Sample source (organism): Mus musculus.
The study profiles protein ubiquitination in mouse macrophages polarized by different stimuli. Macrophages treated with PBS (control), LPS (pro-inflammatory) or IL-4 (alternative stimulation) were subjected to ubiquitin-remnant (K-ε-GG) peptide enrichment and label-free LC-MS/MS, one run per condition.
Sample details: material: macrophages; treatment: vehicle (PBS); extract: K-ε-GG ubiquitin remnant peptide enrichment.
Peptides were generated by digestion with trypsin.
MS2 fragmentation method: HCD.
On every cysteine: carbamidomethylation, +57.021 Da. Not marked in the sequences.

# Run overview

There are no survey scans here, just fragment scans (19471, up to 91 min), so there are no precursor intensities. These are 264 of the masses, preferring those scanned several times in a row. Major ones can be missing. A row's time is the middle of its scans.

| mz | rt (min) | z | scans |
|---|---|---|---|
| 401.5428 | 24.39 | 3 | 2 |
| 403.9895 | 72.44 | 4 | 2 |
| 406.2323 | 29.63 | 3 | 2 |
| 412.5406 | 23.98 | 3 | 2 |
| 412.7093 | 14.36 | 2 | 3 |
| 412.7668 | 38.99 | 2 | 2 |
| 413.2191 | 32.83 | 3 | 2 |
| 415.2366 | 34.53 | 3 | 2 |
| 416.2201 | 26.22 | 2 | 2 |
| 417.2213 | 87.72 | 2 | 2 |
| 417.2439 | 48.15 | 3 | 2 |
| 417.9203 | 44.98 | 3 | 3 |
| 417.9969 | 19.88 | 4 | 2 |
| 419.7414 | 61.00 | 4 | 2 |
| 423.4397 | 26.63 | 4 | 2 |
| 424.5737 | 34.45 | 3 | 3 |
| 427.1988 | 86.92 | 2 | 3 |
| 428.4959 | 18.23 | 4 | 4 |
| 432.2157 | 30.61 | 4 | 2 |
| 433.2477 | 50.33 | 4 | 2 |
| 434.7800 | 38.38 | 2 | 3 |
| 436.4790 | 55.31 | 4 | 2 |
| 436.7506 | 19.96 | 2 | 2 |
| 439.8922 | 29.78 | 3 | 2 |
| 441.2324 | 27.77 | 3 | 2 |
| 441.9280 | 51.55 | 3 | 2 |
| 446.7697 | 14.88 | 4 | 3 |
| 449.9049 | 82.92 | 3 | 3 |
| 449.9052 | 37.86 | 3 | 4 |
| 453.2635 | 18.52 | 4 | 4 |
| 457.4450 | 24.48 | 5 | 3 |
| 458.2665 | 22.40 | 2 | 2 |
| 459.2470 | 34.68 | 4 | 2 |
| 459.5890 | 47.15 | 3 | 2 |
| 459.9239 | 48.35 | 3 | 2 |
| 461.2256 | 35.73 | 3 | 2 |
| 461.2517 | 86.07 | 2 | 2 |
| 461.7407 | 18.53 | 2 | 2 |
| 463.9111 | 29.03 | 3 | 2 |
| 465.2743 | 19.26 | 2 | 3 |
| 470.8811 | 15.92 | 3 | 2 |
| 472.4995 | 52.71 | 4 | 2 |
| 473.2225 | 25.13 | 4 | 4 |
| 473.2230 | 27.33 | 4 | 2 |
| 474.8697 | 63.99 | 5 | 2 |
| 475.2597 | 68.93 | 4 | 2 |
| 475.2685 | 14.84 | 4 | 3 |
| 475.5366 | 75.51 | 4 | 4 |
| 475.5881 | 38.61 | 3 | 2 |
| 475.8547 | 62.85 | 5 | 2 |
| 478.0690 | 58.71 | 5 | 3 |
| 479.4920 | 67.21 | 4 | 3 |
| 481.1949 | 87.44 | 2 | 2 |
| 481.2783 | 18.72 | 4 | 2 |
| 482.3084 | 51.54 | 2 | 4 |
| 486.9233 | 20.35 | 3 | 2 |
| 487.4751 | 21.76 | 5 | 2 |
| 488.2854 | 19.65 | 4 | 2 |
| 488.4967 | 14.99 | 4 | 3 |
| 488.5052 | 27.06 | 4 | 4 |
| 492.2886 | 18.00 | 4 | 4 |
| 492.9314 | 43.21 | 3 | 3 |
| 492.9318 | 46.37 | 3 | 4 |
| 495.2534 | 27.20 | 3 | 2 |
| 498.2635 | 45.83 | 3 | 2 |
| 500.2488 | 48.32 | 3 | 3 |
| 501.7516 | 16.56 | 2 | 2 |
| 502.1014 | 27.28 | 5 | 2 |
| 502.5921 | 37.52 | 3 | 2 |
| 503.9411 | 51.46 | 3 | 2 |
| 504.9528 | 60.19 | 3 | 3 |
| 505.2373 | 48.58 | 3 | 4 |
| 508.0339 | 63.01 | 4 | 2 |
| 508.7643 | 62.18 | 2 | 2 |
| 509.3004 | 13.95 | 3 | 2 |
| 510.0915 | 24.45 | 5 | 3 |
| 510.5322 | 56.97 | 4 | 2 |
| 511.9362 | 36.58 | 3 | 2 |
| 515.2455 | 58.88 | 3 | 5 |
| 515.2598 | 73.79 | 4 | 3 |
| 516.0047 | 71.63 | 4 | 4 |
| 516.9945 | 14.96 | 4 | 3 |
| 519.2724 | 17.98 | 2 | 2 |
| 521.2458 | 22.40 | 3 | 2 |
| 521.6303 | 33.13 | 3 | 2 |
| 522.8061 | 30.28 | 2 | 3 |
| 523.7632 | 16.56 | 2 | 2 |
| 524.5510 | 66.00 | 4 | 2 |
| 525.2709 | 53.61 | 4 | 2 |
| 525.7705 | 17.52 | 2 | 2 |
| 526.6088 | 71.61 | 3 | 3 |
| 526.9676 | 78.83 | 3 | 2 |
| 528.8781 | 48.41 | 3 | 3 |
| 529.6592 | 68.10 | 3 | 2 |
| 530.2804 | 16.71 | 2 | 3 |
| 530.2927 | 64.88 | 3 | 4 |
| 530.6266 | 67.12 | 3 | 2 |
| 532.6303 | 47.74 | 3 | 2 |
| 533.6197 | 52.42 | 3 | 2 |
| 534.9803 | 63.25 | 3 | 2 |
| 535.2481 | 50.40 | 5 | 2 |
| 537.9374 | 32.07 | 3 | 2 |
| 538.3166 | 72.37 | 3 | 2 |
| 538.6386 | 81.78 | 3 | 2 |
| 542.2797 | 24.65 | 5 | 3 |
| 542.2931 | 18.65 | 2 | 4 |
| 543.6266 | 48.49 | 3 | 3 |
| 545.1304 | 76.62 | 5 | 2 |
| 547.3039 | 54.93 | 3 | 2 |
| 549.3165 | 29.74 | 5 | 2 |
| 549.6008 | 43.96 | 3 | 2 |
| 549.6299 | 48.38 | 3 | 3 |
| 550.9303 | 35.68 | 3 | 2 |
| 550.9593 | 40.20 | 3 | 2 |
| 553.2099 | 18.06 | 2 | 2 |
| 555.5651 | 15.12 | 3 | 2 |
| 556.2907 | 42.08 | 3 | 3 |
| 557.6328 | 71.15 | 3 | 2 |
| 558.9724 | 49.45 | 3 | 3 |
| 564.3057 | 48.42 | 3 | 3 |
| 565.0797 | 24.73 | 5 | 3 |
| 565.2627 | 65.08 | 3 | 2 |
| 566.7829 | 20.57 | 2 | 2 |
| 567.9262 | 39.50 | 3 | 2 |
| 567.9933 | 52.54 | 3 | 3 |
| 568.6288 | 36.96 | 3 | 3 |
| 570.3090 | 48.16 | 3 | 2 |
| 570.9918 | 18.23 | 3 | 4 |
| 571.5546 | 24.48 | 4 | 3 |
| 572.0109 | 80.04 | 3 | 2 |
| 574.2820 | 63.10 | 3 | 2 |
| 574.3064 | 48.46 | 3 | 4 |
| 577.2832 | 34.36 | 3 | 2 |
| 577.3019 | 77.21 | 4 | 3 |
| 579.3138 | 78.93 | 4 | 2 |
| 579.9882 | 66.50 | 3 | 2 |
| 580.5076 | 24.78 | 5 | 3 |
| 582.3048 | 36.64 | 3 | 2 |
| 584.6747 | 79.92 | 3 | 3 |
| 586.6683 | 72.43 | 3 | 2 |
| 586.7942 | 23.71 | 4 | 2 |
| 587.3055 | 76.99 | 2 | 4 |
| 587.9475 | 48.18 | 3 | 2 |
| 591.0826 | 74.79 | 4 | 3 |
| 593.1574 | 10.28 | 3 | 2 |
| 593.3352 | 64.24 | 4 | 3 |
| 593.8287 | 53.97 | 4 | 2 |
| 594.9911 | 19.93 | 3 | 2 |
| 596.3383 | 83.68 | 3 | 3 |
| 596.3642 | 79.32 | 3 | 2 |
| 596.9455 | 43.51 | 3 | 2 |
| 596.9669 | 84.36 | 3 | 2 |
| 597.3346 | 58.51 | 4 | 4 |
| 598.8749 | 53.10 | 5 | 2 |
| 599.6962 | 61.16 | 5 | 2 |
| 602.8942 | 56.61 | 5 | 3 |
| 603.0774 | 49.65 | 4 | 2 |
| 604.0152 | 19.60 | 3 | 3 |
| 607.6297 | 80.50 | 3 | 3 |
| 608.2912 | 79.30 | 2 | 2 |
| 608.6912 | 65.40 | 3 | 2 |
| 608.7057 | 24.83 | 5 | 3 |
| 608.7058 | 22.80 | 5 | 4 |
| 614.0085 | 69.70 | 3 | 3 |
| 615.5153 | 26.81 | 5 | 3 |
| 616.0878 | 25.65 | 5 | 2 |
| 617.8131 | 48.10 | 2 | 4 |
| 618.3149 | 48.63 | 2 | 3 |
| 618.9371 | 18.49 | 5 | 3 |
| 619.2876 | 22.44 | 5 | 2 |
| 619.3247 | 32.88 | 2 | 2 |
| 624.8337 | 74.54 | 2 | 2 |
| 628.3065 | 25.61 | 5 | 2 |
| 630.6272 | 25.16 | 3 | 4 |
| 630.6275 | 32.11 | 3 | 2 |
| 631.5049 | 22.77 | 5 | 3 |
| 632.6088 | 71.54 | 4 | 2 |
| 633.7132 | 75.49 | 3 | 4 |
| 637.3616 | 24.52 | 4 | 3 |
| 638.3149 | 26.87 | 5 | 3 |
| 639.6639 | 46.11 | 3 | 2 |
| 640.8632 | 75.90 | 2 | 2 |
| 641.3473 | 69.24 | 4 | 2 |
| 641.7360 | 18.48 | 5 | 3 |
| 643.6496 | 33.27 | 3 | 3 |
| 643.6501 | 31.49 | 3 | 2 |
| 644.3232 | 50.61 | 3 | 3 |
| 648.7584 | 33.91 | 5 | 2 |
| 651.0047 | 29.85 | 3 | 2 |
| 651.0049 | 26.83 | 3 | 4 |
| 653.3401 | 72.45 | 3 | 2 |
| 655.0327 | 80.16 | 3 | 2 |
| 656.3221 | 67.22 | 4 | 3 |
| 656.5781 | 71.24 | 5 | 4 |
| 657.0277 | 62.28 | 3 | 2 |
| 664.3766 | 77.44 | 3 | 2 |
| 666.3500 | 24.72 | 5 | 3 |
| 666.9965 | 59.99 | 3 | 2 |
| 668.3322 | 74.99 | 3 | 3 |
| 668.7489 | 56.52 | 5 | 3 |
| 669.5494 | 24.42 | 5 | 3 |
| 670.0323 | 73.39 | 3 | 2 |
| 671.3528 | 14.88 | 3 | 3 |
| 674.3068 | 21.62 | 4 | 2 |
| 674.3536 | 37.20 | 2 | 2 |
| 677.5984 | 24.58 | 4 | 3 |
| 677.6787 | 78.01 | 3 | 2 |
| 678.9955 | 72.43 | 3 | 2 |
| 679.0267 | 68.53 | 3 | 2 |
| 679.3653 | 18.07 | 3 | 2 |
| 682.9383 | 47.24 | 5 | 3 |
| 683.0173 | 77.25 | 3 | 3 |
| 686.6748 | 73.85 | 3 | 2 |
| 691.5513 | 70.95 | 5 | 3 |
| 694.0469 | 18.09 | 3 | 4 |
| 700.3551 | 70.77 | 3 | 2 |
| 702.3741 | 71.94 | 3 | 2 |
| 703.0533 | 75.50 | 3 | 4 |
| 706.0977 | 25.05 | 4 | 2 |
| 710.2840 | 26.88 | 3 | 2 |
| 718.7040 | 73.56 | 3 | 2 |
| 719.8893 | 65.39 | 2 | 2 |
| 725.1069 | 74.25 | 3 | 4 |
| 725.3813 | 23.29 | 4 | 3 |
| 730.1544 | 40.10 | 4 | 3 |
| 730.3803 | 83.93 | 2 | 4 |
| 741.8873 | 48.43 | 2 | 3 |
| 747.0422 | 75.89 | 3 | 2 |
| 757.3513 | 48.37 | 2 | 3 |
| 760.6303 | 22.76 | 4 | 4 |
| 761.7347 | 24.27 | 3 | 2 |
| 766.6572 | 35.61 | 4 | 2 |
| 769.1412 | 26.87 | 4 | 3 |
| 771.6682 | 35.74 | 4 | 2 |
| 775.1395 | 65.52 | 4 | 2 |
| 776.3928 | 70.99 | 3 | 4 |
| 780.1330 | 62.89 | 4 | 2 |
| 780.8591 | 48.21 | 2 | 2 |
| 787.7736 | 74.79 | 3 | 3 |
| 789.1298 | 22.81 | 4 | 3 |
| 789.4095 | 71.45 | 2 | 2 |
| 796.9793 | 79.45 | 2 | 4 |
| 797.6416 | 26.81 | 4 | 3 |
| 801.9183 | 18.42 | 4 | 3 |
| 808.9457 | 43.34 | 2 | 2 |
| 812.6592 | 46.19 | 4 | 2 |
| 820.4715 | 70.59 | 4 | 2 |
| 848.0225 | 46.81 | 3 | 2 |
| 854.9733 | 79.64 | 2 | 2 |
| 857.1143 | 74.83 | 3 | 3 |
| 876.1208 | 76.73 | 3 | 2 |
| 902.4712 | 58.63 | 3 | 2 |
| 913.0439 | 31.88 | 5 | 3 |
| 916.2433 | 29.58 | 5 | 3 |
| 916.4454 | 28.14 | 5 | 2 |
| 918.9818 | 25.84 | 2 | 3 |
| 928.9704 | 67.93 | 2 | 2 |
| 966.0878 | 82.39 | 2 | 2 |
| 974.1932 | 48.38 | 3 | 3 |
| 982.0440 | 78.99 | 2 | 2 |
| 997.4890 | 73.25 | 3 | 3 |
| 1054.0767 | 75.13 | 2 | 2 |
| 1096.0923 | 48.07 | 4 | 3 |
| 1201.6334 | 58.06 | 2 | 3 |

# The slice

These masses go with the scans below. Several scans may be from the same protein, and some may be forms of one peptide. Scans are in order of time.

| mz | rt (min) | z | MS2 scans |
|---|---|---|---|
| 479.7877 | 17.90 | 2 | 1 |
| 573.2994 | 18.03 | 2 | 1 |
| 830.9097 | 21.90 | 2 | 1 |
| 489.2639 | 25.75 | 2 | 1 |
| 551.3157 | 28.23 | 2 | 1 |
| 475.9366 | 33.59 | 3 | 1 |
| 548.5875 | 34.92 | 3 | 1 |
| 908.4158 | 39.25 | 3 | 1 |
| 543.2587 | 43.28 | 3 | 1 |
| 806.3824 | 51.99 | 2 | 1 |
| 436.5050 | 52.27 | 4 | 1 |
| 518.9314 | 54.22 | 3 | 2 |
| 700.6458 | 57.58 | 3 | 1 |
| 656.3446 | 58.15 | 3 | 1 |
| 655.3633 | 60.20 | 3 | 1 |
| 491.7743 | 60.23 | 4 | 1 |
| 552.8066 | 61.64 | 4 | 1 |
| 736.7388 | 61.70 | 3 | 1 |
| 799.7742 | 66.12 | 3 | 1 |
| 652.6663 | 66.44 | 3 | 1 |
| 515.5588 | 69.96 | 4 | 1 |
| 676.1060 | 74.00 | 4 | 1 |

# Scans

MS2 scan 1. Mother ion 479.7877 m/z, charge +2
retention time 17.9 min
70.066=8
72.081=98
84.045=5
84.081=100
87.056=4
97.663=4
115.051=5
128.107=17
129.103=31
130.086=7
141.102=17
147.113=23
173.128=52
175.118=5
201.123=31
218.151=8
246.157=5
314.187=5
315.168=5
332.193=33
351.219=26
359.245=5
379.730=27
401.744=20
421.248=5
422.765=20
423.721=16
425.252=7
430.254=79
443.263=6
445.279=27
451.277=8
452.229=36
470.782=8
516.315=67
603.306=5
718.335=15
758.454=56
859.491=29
Candidates: {"VTK(+114.04)AINAK": "99%"}
Marked peaks:
72.081	Imm-V
84.081	Imm-K-NH3
87.056	Imm-N
129.103	y1-H2O
130.086	y1-NH3
147.113	y1
173.128	a2
201.123	b2
218.151	y2
315.168	y3-NH3
332.193	y3
379.730	y6++
421.248	y7-H2O++
425.252	b3-H2O
430.254	y7++
443.263	b3
445.279	y4
470.782	precursor-H2O++
516.315	y5
758.454	y6
859.491	y7

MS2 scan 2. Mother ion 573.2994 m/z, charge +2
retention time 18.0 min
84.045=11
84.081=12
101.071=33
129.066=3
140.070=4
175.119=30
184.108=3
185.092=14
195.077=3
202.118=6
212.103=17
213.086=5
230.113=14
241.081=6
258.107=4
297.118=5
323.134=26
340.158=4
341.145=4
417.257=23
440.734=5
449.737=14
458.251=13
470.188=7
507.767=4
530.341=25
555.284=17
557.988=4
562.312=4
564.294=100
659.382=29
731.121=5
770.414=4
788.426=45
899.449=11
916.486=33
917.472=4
Candidates: {"QTQEEIK(+114.04)R": "99%"}
Marked peaks:
84.045	Imm-E-H2O
101.071	a1
175.119	y1
202.118	a2
212.103	b2-H2O
213.086	b2-NH3
230.113	b2
258.107	internal QE
340.158	b3-H2O
341.145	b3-NH3
417.257	y2
449.737	y6-H2O++
470.188	b4-NH3
530.341	y3
564.294	precursor-H2O++
659.382	y4
770.414	y5-H2O
788.426	y5
899.449	y6-NH3
916.486	y6

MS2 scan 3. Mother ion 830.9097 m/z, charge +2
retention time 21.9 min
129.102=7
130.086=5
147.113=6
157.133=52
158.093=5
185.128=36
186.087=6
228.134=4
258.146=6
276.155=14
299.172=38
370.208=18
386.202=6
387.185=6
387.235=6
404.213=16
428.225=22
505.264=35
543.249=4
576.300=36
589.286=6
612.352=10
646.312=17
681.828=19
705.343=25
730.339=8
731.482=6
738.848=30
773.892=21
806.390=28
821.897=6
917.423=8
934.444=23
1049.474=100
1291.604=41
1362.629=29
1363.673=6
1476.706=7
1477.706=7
Candidates: {"AINAK(+114.04)DQTEATQEK": "99%"}
Marked peaks:
129.102	y1-H2O
130.086	y1-NH3
147.113	y1
157.133	a2
158.093	internal NA-CO
185.128	b2
186.087	internal NA
228.134	internal IN
258.146	y2-H2O
276.155	y2
299.172	b3
370.208	b4
386.202	y3-H2O
387.185	y3-NH3
404.213	y3
428.225	b7++
505.264	y4
543.249	internal NAK(+114.04)D
576.300	y5
612.352	b5
646.312	y10++
681.828	y11++
705.343	y6
730.339	y12-NH3++
738.848	y12++
806.390	y7
821.897	precursor-H2O++
917.423	y8-NH3
934.444	y8
1049.474	y9
1291.604	y10
1362.629	y11
1476.706	y12
1477.706	y12 iso1

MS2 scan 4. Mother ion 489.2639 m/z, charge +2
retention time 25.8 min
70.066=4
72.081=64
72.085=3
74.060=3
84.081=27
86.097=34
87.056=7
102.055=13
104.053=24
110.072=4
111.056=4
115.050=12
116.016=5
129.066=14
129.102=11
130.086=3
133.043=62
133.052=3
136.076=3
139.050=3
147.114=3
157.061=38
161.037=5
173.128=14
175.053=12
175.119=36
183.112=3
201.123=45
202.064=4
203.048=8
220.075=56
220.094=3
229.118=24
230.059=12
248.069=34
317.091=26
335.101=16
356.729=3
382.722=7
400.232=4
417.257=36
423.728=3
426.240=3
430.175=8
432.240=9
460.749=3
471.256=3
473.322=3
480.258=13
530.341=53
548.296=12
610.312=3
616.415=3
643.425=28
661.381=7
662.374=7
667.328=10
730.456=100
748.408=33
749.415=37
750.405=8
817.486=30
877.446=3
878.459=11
Candidates: {"CSSLLK(+114.04)R": "99%"}
Marked peaks:
86.097	Imm-L/I
133.043	a1
173.128	internal SL-CO
175.119	y1
183.112	internal SL-H2O
201.123	internal SL
220.075	a2
230.059	b2-H2O
248.069	b2
317.091	b3-H2O
335.101	b3
356.729	y5-H2O++
400.232	y2-NH3
417.257	y2
430.175	b4-H2O
480.258	precursor-H2O++
530.341	y3
643.425	y4
730.456	y5
817.486	y6

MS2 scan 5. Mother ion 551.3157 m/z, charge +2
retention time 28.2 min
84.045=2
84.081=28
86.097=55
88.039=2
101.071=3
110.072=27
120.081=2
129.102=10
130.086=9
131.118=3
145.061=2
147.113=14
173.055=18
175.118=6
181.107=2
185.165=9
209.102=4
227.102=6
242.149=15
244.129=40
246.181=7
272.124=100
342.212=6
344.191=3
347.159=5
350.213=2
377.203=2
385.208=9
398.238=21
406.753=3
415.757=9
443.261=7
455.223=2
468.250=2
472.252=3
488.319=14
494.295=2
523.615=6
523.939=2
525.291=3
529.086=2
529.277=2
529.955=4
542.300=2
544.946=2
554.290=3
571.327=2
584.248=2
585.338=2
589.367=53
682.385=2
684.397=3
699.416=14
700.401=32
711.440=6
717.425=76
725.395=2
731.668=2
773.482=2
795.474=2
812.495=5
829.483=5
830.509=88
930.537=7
Candidates: {"DGVIQTK(+114.04)VK": "99%"}
Marked peaks:
84.045	Imm-Q-NH3
84.081	Imm-K-NH3
86.097	Imm-L/I
88.039	a1
101.071	Imm-Q
129.102	y1-H2O
130.086	y1-NH3
145.061	a2
147.113	y1
173.055	b2
242.149	internal IQ
244.129	a3
246.181	y2
272.124	b3
342.212	internal K(+114.04)V
344.191	internal TK(+114.04)
350.213	y5-H2O++
385.208	b4
398.238	internal GVIQ
406.753	y6-H2O++
415.757	y6++
443.261	internal TK(+114.04)V
472.252	internal QTK(+114.04)
488.319	y3
585.338	internal IQTK(+114.04)
589.367	y4
699.416	y5-H2O
700.401	y5-NH3
717.425	y5
812.495	y6-H2O
830.509	y6

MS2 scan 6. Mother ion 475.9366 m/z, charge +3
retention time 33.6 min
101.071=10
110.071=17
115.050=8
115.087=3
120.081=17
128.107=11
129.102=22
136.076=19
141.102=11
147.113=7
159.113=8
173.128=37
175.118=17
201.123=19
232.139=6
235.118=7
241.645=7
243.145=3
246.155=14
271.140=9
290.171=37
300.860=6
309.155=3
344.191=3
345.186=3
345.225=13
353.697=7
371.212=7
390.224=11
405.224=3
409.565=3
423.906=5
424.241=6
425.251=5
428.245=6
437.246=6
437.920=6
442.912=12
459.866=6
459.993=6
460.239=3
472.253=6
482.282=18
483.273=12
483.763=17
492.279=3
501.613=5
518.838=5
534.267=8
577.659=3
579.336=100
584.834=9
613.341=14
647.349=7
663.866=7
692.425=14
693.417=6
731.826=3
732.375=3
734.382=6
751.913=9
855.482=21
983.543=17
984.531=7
Candidates: {"VTK(+114.04)QYLPHVAR": "99%"}
Marked peaks:
101.071	Imm-Q
110.071	Imm-H
136.076	Imm-Y
173.128	a2
175.118	y1
201.123	b2
235.118	internal PH
241.645	y4++
246.155	y2
290.171	y5++
344.191	internal TK(+114.04)
345.225	y3
405.224	internal PHVA
424.241	b6++
425.251	b3-H2O
428.245	y7++
442.912	y10+++
472.253	internal TK(+114.04)Q
482.282	y4
483.763	y8-NH3++
492.279	y8++
534.267	internal K(+114.04)QY
579.336	y5
613.341	y9++
647.349	internal K(+114.04)QYL
663.866	y10++
692.425	y6
734.382	b5
855.482	y7
983.543	y8

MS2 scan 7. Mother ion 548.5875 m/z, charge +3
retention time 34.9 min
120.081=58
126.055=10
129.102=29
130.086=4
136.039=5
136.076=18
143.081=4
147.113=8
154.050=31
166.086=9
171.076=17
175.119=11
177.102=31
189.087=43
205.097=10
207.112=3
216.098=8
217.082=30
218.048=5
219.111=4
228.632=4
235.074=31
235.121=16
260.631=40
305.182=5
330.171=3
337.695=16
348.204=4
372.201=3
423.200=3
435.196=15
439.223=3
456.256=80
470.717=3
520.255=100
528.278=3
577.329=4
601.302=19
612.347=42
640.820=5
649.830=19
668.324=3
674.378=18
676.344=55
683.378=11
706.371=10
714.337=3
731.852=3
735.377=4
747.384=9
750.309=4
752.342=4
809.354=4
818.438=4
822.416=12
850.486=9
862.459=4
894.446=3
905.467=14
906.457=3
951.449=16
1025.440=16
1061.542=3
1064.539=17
Candidates: {"SEGK(+114.04)SM(+15.99)FAGVPTM(+15.99)R": "99%"}
Marked peaks:
120.081	Imm-F
175.119	y1
189.087	a2
217.082	b2
219.111	internal FA
228.632	y4-CH4SO++
235.074	internal SM(+15.99)
260.631	y4++
423.200	y3
456.256	y4-CH4SO
520.255	y4
612.347	y6-CH4SO
676.344	y6
683.378	y7-CH4SO
714.337	y12++
747.384	y7
750.309	b6
894.446	y8
1025.440	b9

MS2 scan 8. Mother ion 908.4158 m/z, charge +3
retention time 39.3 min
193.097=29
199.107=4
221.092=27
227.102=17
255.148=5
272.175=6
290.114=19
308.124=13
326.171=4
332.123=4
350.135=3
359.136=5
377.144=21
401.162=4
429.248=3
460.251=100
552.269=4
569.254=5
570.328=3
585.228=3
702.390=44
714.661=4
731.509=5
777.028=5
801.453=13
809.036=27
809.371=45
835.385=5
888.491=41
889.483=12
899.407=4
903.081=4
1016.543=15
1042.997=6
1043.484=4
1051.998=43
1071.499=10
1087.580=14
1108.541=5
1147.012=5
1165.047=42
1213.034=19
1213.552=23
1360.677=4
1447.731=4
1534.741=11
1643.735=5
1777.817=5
Candidates: {"GYSSPEPDIQDSSGSEAQSVK(+114.04)PSTR": "99%"}
Marked peaks:
193.097	a2
199.107	internal PE-CO
221.092	b2
227.102	internal PE
290.114	b3-H2O
308.124	b3
326.171	internal PDI
377.144	b4-H2O
401.162	internal SSPE
429.248	internal SVK(+114.04)
460.251	y4
552.269	internal PEPDI
569.254	internal PDIQD
702.390	y5
801.453	y6
888.491	y7
1016.543	y8
1042.997	y19-H2O++
1043.484	y19-NH3++
1051.998	y19++
1087.580	y9
1165.047	y21++
1360.677	y12
1534.741	y14
1777.817	y16

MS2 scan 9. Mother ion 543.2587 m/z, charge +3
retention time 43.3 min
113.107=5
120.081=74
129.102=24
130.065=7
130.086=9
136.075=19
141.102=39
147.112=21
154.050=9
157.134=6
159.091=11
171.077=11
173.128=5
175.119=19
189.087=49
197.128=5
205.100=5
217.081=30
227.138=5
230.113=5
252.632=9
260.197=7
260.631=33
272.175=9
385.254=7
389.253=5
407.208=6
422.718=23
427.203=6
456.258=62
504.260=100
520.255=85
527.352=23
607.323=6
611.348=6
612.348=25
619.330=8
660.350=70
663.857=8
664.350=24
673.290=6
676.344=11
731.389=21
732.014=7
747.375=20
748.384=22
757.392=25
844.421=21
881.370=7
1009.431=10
Against scan 7, this peptide measures about 15.99 Da lighter. Recurring here: that scan's b2 and y1. Moved by the same mass, divided by the ion's charge: that scan's y3 to 407.208, y4 to 504.260, y4++ to 252.632, y6 to 660.350, y7 to 731.389.
Candidates: {"SEGK(+114.04)SM(+15.99)FAGVPTMR": "75%", "SEGK(+114.04)SMFAGVPTM(+15.99)R": "15%"}
Too few site-determining ions to place the modification firmly.
Marked peaks (first sequence):
120.081	Imm-F
175.119	y1
189.087	a2
217.081	b2
252.632	y4++
407.208	y3
504.260	y4
660.350	y6
731.389	y7

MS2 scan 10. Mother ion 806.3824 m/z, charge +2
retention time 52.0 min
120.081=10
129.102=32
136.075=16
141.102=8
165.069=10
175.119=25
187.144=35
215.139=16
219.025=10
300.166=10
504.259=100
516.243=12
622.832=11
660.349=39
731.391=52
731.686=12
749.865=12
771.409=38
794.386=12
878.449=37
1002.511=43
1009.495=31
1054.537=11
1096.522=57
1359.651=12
Candidates: {"SEGK(+114.04)SMFAGVPTMR": "99%"}
Marked peaks:
120.081	Imm-F
175.119	y1
300.166	internal GK(+114.04)
504.259	y4
516.243	b4
660.349	y6
731.391	y7
878.449	y8
1009.495	y9
1096.522	y10

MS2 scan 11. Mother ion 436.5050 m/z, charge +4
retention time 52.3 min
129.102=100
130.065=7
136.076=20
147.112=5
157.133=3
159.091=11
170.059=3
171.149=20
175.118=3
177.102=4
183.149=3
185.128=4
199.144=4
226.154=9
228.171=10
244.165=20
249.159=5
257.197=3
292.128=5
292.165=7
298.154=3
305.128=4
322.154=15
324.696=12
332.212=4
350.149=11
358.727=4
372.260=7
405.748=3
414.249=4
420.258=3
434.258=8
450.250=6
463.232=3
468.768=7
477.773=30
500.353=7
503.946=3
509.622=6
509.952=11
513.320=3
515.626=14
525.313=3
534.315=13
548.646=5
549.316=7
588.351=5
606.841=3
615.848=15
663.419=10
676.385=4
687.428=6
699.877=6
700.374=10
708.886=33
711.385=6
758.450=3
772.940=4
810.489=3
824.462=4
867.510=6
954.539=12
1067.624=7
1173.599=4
Candidates: {"VVKWYLSGFYKKPK": "99%"}
Marked peaks:
129.102	y1-H2O
136.076	Imm-Y
147.112	y1
159.091	Imm-W
171.149	a2
199.144	b2
226.154	y2-H2O
228.171	internal VK
244.165	y2
257.197	internal KK
292.128	internal SGF
292.165	internal YK
322.154	internal WY-CO
332.212	y5++
350.149	internal WY
372.260	y3
405.748	y6++
414.249	internal VKW
420.258	internal YKK
434.258	y7++
463.232	internal WYL
468.768	y8-H2O++
477.773	y8++
500.353	y4
513.320	b4
515.626	y12+++
525.313	y9-H2O++
534.315	y9++
548.646	y13+++
606.841	y10-H2O++
615.848	y10++
663.419	y5
676.385	b5
699.877	y11-H2O++
700.374	y11-NH3++
708.886	y11++
772.940	y12++
810.489	y6
867.510	y7
954.539	y8
1067.624	y9

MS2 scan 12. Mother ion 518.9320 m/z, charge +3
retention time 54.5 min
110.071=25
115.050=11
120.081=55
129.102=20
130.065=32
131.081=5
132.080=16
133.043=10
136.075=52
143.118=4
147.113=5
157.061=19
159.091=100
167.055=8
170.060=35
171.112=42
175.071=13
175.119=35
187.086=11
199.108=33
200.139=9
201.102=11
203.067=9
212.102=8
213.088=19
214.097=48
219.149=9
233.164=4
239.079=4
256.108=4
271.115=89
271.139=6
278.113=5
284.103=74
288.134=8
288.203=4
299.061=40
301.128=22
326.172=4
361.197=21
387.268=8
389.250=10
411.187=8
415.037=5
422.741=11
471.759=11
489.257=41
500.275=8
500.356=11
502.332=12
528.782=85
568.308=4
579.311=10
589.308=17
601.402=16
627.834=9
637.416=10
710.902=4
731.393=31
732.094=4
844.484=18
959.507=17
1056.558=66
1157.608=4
Candidates: {"WNPTPDIK(+114.04)QWR": "99%"}
Marked peaks:
159.091	Imm-W
171.112	internal PT-CO
175.119	y1
199.108	internal PT
212.102	internal NP
213.088	internal PD
284.103	b2-NH3
301.128	b2
326.172	internal PDI
361.197	y2
411.187	internal PTPD
422.741	y5++
489.257	y3
528.782	y7++
568.308	internal PDIK(+114.04)
579.311	y8++
627.834	y9++
731.393	y4
844.484	y5
959.507	y6
1056.558	y7
1157.608	y8

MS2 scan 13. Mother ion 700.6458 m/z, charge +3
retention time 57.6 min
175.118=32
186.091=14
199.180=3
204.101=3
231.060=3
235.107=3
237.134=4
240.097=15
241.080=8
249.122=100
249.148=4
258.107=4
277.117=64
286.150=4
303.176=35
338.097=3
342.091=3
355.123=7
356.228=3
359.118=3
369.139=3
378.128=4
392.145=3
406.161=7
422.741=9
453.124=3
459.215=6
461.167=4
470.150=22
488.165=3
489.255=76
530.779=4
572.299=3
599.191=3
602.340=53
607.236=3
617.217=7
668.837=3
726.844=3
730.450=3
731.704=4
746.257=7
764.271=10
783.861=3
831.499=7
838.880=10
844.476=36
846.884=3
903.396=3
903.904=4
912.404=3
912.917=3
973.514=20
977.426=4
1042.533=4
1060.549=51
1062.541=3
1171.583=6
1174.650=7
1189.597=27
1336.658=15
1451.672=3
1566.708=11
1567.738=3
Candidates: {"FEEQDDFESEK(+114.04)LWQR": "99%"}
Marked peaks:
175.118	y1
231.060	internal DD
240.097	internal EQ-H2O
249.122	a2
258.107	internal EQ
277.117	b2
286.150	y2-NH3
303.176	y2
356.228	internal K(+114.04)L
359.118	internal QDD
378.128	internal DDF
392.145	internal DFE
406.161	b3
422.741	y5++
459.215	internal SEK(+114.04)
489.255	y3
530.779	y7++
572.299	internal SEK(+114.04)L
602.340	y4
668.837	y9++
746.257	b6-H2O
764.271	b6
783.861	y11++
838.880	y12-H2O++
844.476	y5
903.904	y13-NH3++
912.404	y13++
973.514	y6
1042.533	y7-H2O
1060.549	y7
1171.583	y8-H2O
1189.597	y8
1336.658	y9
1566.708	y11

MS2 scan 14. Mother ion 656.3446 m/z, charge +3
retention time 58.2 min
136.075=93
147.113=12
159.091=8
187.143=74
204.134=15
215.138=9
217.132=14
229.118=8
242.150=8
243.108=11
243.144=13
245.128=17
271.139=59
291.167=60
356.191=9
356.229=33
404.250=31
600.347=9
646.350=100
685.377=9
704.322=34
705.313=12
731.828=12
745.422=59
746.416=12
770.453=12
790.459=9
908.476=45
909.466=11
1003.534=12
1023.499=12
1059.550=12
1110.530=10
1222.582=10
Candidates: {"LK(+114.04)PFLGSSDYVNQISGK": "99%"}
Marked peaks:
136.075	Imm-Y
147.113	y1
204.134	y2
217.132	internal PF-CO
242.150	internal QI
243.108	internal NQ
245.128	internal PF
291.167	y3
356.191	internal NQI
356.229	b2
404.250	y4
600.347	b4
646.350	y6
745.422	y7
770.453	b6
908.476	y8
1023.499	y9
1059.550	b9
1110.530	y10

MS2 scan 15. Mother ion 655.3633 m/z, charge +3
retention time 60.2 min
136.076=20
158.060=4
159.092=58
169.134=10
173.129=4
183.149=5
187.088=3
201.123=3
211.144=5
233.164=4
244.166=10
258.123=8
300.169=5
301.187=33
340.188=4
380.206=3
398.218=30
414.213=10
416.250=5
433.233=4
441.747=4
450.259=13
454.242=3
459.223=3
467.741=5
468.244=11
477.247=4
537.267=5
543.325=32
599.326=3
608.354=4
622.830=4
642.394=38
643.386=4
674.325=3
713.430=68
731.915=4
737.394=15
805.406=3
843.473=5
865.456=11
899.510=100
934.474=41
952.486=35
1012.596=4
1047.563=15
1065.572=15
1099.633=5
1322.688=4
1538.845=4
Candidates: {"LFHPLEQSIWAVK(+114.04)GPK": "99%"}
Marked peaks:
159.092	Imm-W
173.129	internal SI-CO
183.149	internal PL-CO
201.123	internal SI
211.144	internal PL
233.164	a2
244.166	y2
258.123	internal WA
300.169	internal IW
301.187	y3
340.188	internal PLE
380.206	b3-H2O
398.218	b3
433.233	b7++
441.747	y7-NH3++
450.259	y7++
467.741	b8-H2O++
468.244	internal PLEQ
477.247	internal HPLE
543.325	y4
599.326	internal WAVK(+114.04)
608.354	b5
642.394	y5
713.430	y6
737.394	b6
865.456	b7
899.510	y7
934.474	b8-H2O
952.486	b8
1012.596	y8
1047.563	b9-H2O
1065.572	b9
1099.633	y9
1322.688	b11

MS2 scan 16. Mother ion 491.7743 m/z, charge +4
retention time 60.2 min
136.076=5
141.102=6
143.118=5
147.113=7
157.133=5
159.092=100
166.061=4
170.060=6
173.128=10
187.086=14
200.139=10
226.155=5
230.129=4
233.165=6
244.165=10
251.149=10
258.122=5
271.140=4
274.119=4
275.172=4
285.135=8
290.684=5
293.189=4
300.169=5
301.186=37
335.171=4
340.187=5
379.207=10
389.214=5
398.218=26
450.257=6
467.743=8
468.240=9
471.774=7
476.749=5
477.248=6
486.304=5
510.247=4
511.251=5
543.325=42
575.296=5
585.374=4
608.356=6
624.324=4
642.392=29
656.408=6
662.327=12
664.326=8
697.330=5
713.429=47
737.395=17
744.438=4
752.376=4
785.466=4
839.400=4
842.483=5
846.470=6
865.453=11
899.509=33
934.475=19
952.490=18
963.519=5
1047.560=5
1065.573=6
The same neutral mass as scan 15, at another charge and at about the same time. Shared peaks include that scan's b9, y2, y3, y4, y5, y6, y7 and y7++.
Candidates: {"LFHPLEQSIWAVK(+114.04)GPK": "99%"}
Marked peaks:
147.113	y1
159.092	Imm-W
226.155	y2-H2O
230.129	internal WA-CO
233.165	a2
244.165	y2
258.122	internal WA
285.135	internal FH
300.169	internal IW
301.186	y3
340.187	internal PLE
398.218	b3
450.257	y7++
467.743	b8-H2O++
476.749	b8++
477.248	internal HPLE
543.325	y4
608.356	b5
642.392	y5
713.429	y6
737.395	b6
865.453	b7
899.509	y7
934.475	b8-H2O
952.490	b8
1047.560	b9-H2O
1065.573	b9

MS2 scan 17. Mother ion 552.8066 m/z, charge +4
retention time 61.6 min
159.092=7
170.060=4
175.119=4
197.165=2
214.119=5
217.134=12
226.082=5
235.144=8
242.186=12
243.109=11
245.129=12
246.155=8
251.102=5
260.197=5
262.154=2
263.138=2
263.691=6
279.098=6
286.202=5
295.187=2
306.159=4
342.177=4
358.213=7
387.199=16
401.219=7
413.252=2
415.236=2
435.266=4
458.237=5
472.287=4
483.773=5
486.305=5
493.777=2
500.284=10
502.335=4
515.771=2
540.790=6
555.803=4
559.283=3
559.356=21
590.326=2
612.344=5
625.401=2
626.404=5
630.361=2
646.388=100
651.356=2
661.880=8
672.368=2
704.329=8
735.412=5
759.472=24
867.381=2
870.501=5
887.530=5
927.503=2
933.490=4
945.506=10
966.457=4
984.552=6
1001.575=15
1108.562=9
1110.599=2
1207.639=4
Candidates: {"LKPFLGSSDYVNQISGK(+114.04)LK": "99%"}
Marked peaks:
214.119	internal VN
217.134	internal PF-CO
235.144	b4-NH3++
242.186	b2
243.109	internal NQ
245.129	internal PF
251.102	internal DY-CO
260.197	y2
263.138	internal YV
279.098	internal DY
342.177	internal VNQ
358.213	internal PFL
387.199	internal SGK(+114.04)
413.252	internal GK(+114.04)L
415.236	internal PFLG
435.266	y7-H2O++
486.305	b4
500.284	internal ISGK(+114.04)
502.335	y3
559.356	y4
646.388	y5
759.472	y6
870.501	y7-NH3
887.530	y7
927.503	b9-H2O
945.506	b9
984.552	y8-NH3
1001.575	y8
1108.562	b10
1207.639	b11

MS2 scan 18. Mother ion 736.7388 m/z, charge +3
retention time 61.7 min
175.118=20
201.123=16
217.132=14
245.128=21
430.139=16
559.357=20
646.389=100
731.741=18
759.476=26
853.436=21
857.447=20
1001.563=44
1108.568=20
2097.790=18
Same neutral mass as scan 17, at another charge and at about the same time. Recurring here: that scan's b10, y4, y5 and y6.
Candidates: {"LKPFLGSSDYVNQISGK(+114.04)LK": "85%"}
Marked peaks:
201.123	internal IS
217.132	internal PF-CO
245.128	internal PF
559.357	y4
646.389	y5
759.476	y6
853.436	y15-NH3++
1108.568	b10

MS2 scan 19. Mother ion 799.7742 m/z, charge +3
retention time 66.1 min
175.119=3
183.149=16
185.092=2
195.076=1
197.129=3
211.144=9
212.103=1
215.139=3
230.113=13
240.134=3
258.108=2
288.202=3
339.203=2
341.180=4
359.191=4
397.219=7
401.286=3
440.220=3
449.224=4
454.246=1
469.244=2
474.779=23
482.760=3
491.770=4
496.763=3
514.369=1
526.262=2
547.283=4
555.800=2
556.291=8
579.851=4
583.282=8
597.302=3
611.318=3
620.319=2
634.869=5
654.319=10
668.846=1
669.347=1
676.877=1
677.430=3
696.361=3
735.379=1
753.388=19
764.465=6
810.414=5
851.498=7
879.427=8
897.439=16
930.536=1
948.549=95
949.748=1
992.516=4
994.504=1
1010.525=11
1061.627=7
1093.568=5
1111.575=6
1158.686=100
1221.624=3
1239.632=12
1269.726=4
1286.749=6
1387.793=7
Candidates: {"GPK(+114.04)GEAVGSITQPLPSSYLIIR": "90%", "PGK(+114.04)GEAVGSITQPLPSSYLIIR": "5%"}
Two adjacent residues could be the other way round.
Marked peaks (first sequence):
175.119	y1
183.149	internal PL-CO
185.092	internal PS
197.129	internal IT-H2O
211.144	internal PL
212.103	internal TQ-H2O
215.139	internal IT
230.113	internal TQ
258.108	internal GEA
288.202	y2
339.203	internal QPL
359.191	internal GSIT
397.219	b3
401.286	y3
440.220	b9-H2O++
449.224	b9++
474.779	y8++
496.763	b10-H2O++
514.369	y4
526.262	internal PK(+114.04)GE
547.283	b11-H2O++
556.291	b11++
579.851	y10++
583.282	b5
597.302	internal PK(+114.04)GEA
611.318	b12-H2O++
620.319	b12++
634.869	y11-H2O++
654.319	b6
668.846	b13++
669.347	b13++ iso1
677.430	y5
696.361	internal PK(+114.04)GEAV
735.379	b7-H2O
753.388	b7
764.465	y6
810.414	b8
851.498	y7
879.427	b9-H2O
897.439	b9
930.536	y8-H2O
948.549	y8
992.516	b10-H2O
1010.525	b10
1061.627	y9
1093.568	b11-H2O
1111.575	b11
1158.686	y10
1221.624	b12-H2O
1239.632	b12
1269.726	y11-NH3
1286.749	y11
1387.793	y12

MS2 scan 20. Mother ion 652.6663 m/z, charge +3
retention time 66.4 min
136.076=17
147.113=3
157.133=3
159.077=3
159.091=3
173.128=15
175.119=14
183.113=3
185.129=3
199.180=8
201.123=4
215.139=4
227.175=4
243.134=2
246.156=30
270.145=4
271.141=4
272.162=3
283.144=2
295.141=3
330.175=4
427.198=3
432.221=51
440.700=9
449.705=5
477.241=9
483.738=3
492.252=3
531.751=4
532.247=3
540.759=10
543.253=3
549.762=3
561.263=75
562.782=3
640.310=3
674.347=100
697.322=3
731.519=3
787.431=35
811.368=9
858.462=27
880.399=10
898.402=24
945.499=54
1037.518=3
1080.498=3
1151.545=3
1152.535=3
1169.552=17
Candidates: {"SK(+114.04)FYGNSLSAILEGEAR": "99%"}
Marked peaks:
136.076	Imm-Y
157.133	internal AI-CO
159.077	internal SA
173.128	internal SL-CO
175.119	y1
183.113	internal SL-H2O
185.129	internal AI
199.180	internal IL-CO
201.123	internal SL
215.139	internal LE-CO
227.175	internal IL
243.134	internal LE
246.156	y2
272.162	internal LSA
330.175	b2
432.221	y4
440.700	b7-H2O++
449.705	b7++
477.241	b3
540.759	b9-H2O++
543.253	y5-H2O
549.762	b9++
561.263	y5
640.310	b4
674.347	y6
697.322	b5
787.431	y7
811.368	b6
858.462	y8
880.399	b7-H2O
898.402	b7
945.499	y9
1080.498	b9-H2O
1151.545	b10-H2O
1152.535	b10-NH3
1169.552	b10

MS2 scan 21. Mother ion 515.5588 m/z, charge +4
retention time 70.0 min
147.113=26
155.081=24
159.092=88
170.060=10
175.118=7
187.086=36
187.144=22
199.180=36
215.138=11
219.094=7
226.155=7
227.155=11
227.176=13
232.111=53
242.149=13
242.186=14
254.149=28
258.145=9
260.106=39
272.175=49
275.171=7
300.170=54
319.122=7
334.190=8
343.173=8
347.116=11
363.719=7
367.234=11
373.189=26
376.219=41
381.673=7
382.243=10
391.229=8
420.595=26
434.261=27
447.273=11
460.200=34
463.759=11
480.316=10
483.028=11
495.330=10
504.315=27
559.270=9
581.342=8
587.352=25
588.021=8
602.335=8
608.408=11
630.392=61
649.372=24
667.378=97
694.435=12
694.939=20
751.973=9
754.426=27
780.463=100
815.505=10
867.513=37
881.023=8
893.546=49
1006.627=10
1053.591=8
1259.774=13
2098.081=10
Candidates: {"LWCVLKPGVLLIYKTQK": "99%"}
Marked peaks:
147.113	y1
155.081	internal PG
159.092	Imm-W
199.180	internal LL-CO
226.155	internal KP
227.176	internal LL
232.111	internal CV-CO
242.186	internal LK
254.149	internal PGV
258.145	y2-NH3
260.106	internal CV
272.175	a2
275.171	y2
300.170	b2
319.122	internal WC-CO
334.190	y5++
347.116	internal WC
367.234	internal PGVL
373.189	internal CVL
376.219	y3
382.243	internal KPGV
420.595	y11+++
447.273	y7++
460.200	b3
480.316	internal PGVLL
504.315	y4
559.270	b4
587.352	y15+++
630.392	y11++
649.372	y16+++
667.378	y5
694.435	y12++
780.463	y6
893.546	y7
1006.627	y8
1053.591	b9
1259.774	y11

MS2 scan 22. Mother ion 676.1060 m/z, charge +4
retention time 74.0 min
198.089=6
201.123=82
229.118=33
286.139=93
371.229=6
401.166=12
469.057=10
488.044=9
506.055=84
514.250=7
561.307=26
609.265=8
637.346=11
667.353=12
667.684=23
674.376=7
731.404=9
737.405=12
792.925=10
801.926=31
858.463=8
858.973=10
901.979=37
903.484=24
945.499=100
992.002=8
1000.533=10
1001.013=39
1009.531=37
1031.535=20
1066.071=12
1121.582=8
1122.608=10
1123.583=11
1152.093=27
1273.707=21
Candidates: {"GIDLGDIQSSIESIK(+114.04)QTQEEIKR": "99%"}
Marked peaks:
201.123	internal SI
229.118	internal ID
286.139	b3
371.229	internal EIK
401.166	internal DLGD
637.346	y9++
674.376	y5
737.405	y11++
792.925	y12-H2O++
801.926	y12++
858.463	y13++
901.979	y14++
903.484	y7
945.499	y15++
1000.533	y16-H2O++
1001.013	y16-NH3++
1009.531	y16++
1031.535	y8
1066.071	y17++
1123.583	y18++
1152.093	y19++

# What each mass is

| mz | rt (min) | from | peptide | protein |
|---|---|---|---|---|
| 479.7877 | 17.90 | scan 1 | VTK(+114.04)AINAK | Osbpl8 |
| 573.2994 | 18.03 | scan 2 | QTQEEIK(+114.04)R | Osbpl8 |
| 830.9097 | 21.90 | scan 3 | AINAK(+114.04)DQTEATQEK | Osbpl8 |
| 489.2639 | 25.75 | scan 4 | CSSLLK(+114.04)R | Osbpl8 |
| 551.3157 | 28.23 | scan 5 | DGVIQTK(+114.04)VK | Osbpl8 |
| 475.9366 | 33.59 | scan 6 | VTK(+114.04)QYLPHVAR | Surf4 |
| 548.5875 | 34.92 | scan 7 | SEGK(+114.04)SM(+15.99)FAGVPTM(+15.99)R | Surf4 |
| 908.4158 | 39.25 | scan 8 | GYSSPEPDIQDSSGSEAQSVK(+114.04)PSTR | Osbpl8 |
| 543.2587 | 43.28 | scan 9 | SEGK(+114.04)SM(+15.99)FAGVPTMR (site uncertain) | Surf4 |
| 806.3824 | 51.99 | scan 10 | SEGK(+114.04)SMFAGVPTMR | Surf4 |
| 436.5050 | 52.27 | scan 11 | VVKWYLSGFYKKPK | Osbpl8 |
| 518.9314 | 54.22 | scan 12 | WNPTPDIK(+114.04)QWR | Osbpl8 |
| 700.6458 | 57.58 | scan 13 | FEEQDDFESEK(+114.04)LWQR | Osbpl8 |
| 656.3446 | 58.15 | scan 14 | LK(+114.04)PFLGSSDYVNQISGK | Osbpl8 |
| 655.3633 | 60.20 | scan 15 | LFHPLEQSIWAVK(+114.04)GPK | Osbpl8 |
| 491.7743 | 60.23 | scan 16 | LFHPLEQSIWAVK(+114.04)GPK | Osbpl8 |
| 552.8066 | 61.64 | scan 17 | LKPFLGSSDYVNQISGK(+114.04)LK | Osbpl8 |
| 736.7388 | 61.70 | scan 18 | LKPFLGSSDYVNQISGK(+114.04)LK | Osbpl8 |
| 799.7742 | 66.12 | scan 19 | GPK(+114.04)GEAVGSITQPLPSSYLIIR | Osbpl8 |
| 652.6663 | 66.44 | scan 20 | SK(+114.04)FYGNSLSAILEGEAR | Osbpl8 |
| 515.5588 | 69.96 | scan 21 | LWCVLKPGVLLIYKTQK | Osbpl8 |
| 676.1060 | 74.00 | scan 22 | GIDLGDIQSSIESIK(+114.04)QTQEEIKR | Osbpl8 |

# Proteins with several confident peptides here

- Scans 1, 2, 3, 4, 5, 8, 11, 12, 13, 14, 15, 16, 17, 18, 19, 20, 21 and 22: 16 peptides of Oxysterol-binding protein-related protein 8 (Osbpl8, B9EJ86). These scans cover residues 167-183, 212-246, 266-272, 465-478, 540-556, 608-626, 657-667, 675-706, 763-771, 796-820 and 824-846 of its 889 residues.
- Scans 6, 7, 9 and 10: 2 peptides of Surfeit locus protein 4 (Surf4, Q64310). These scans cover residues 20-30 and 136-149 of its 269 residues.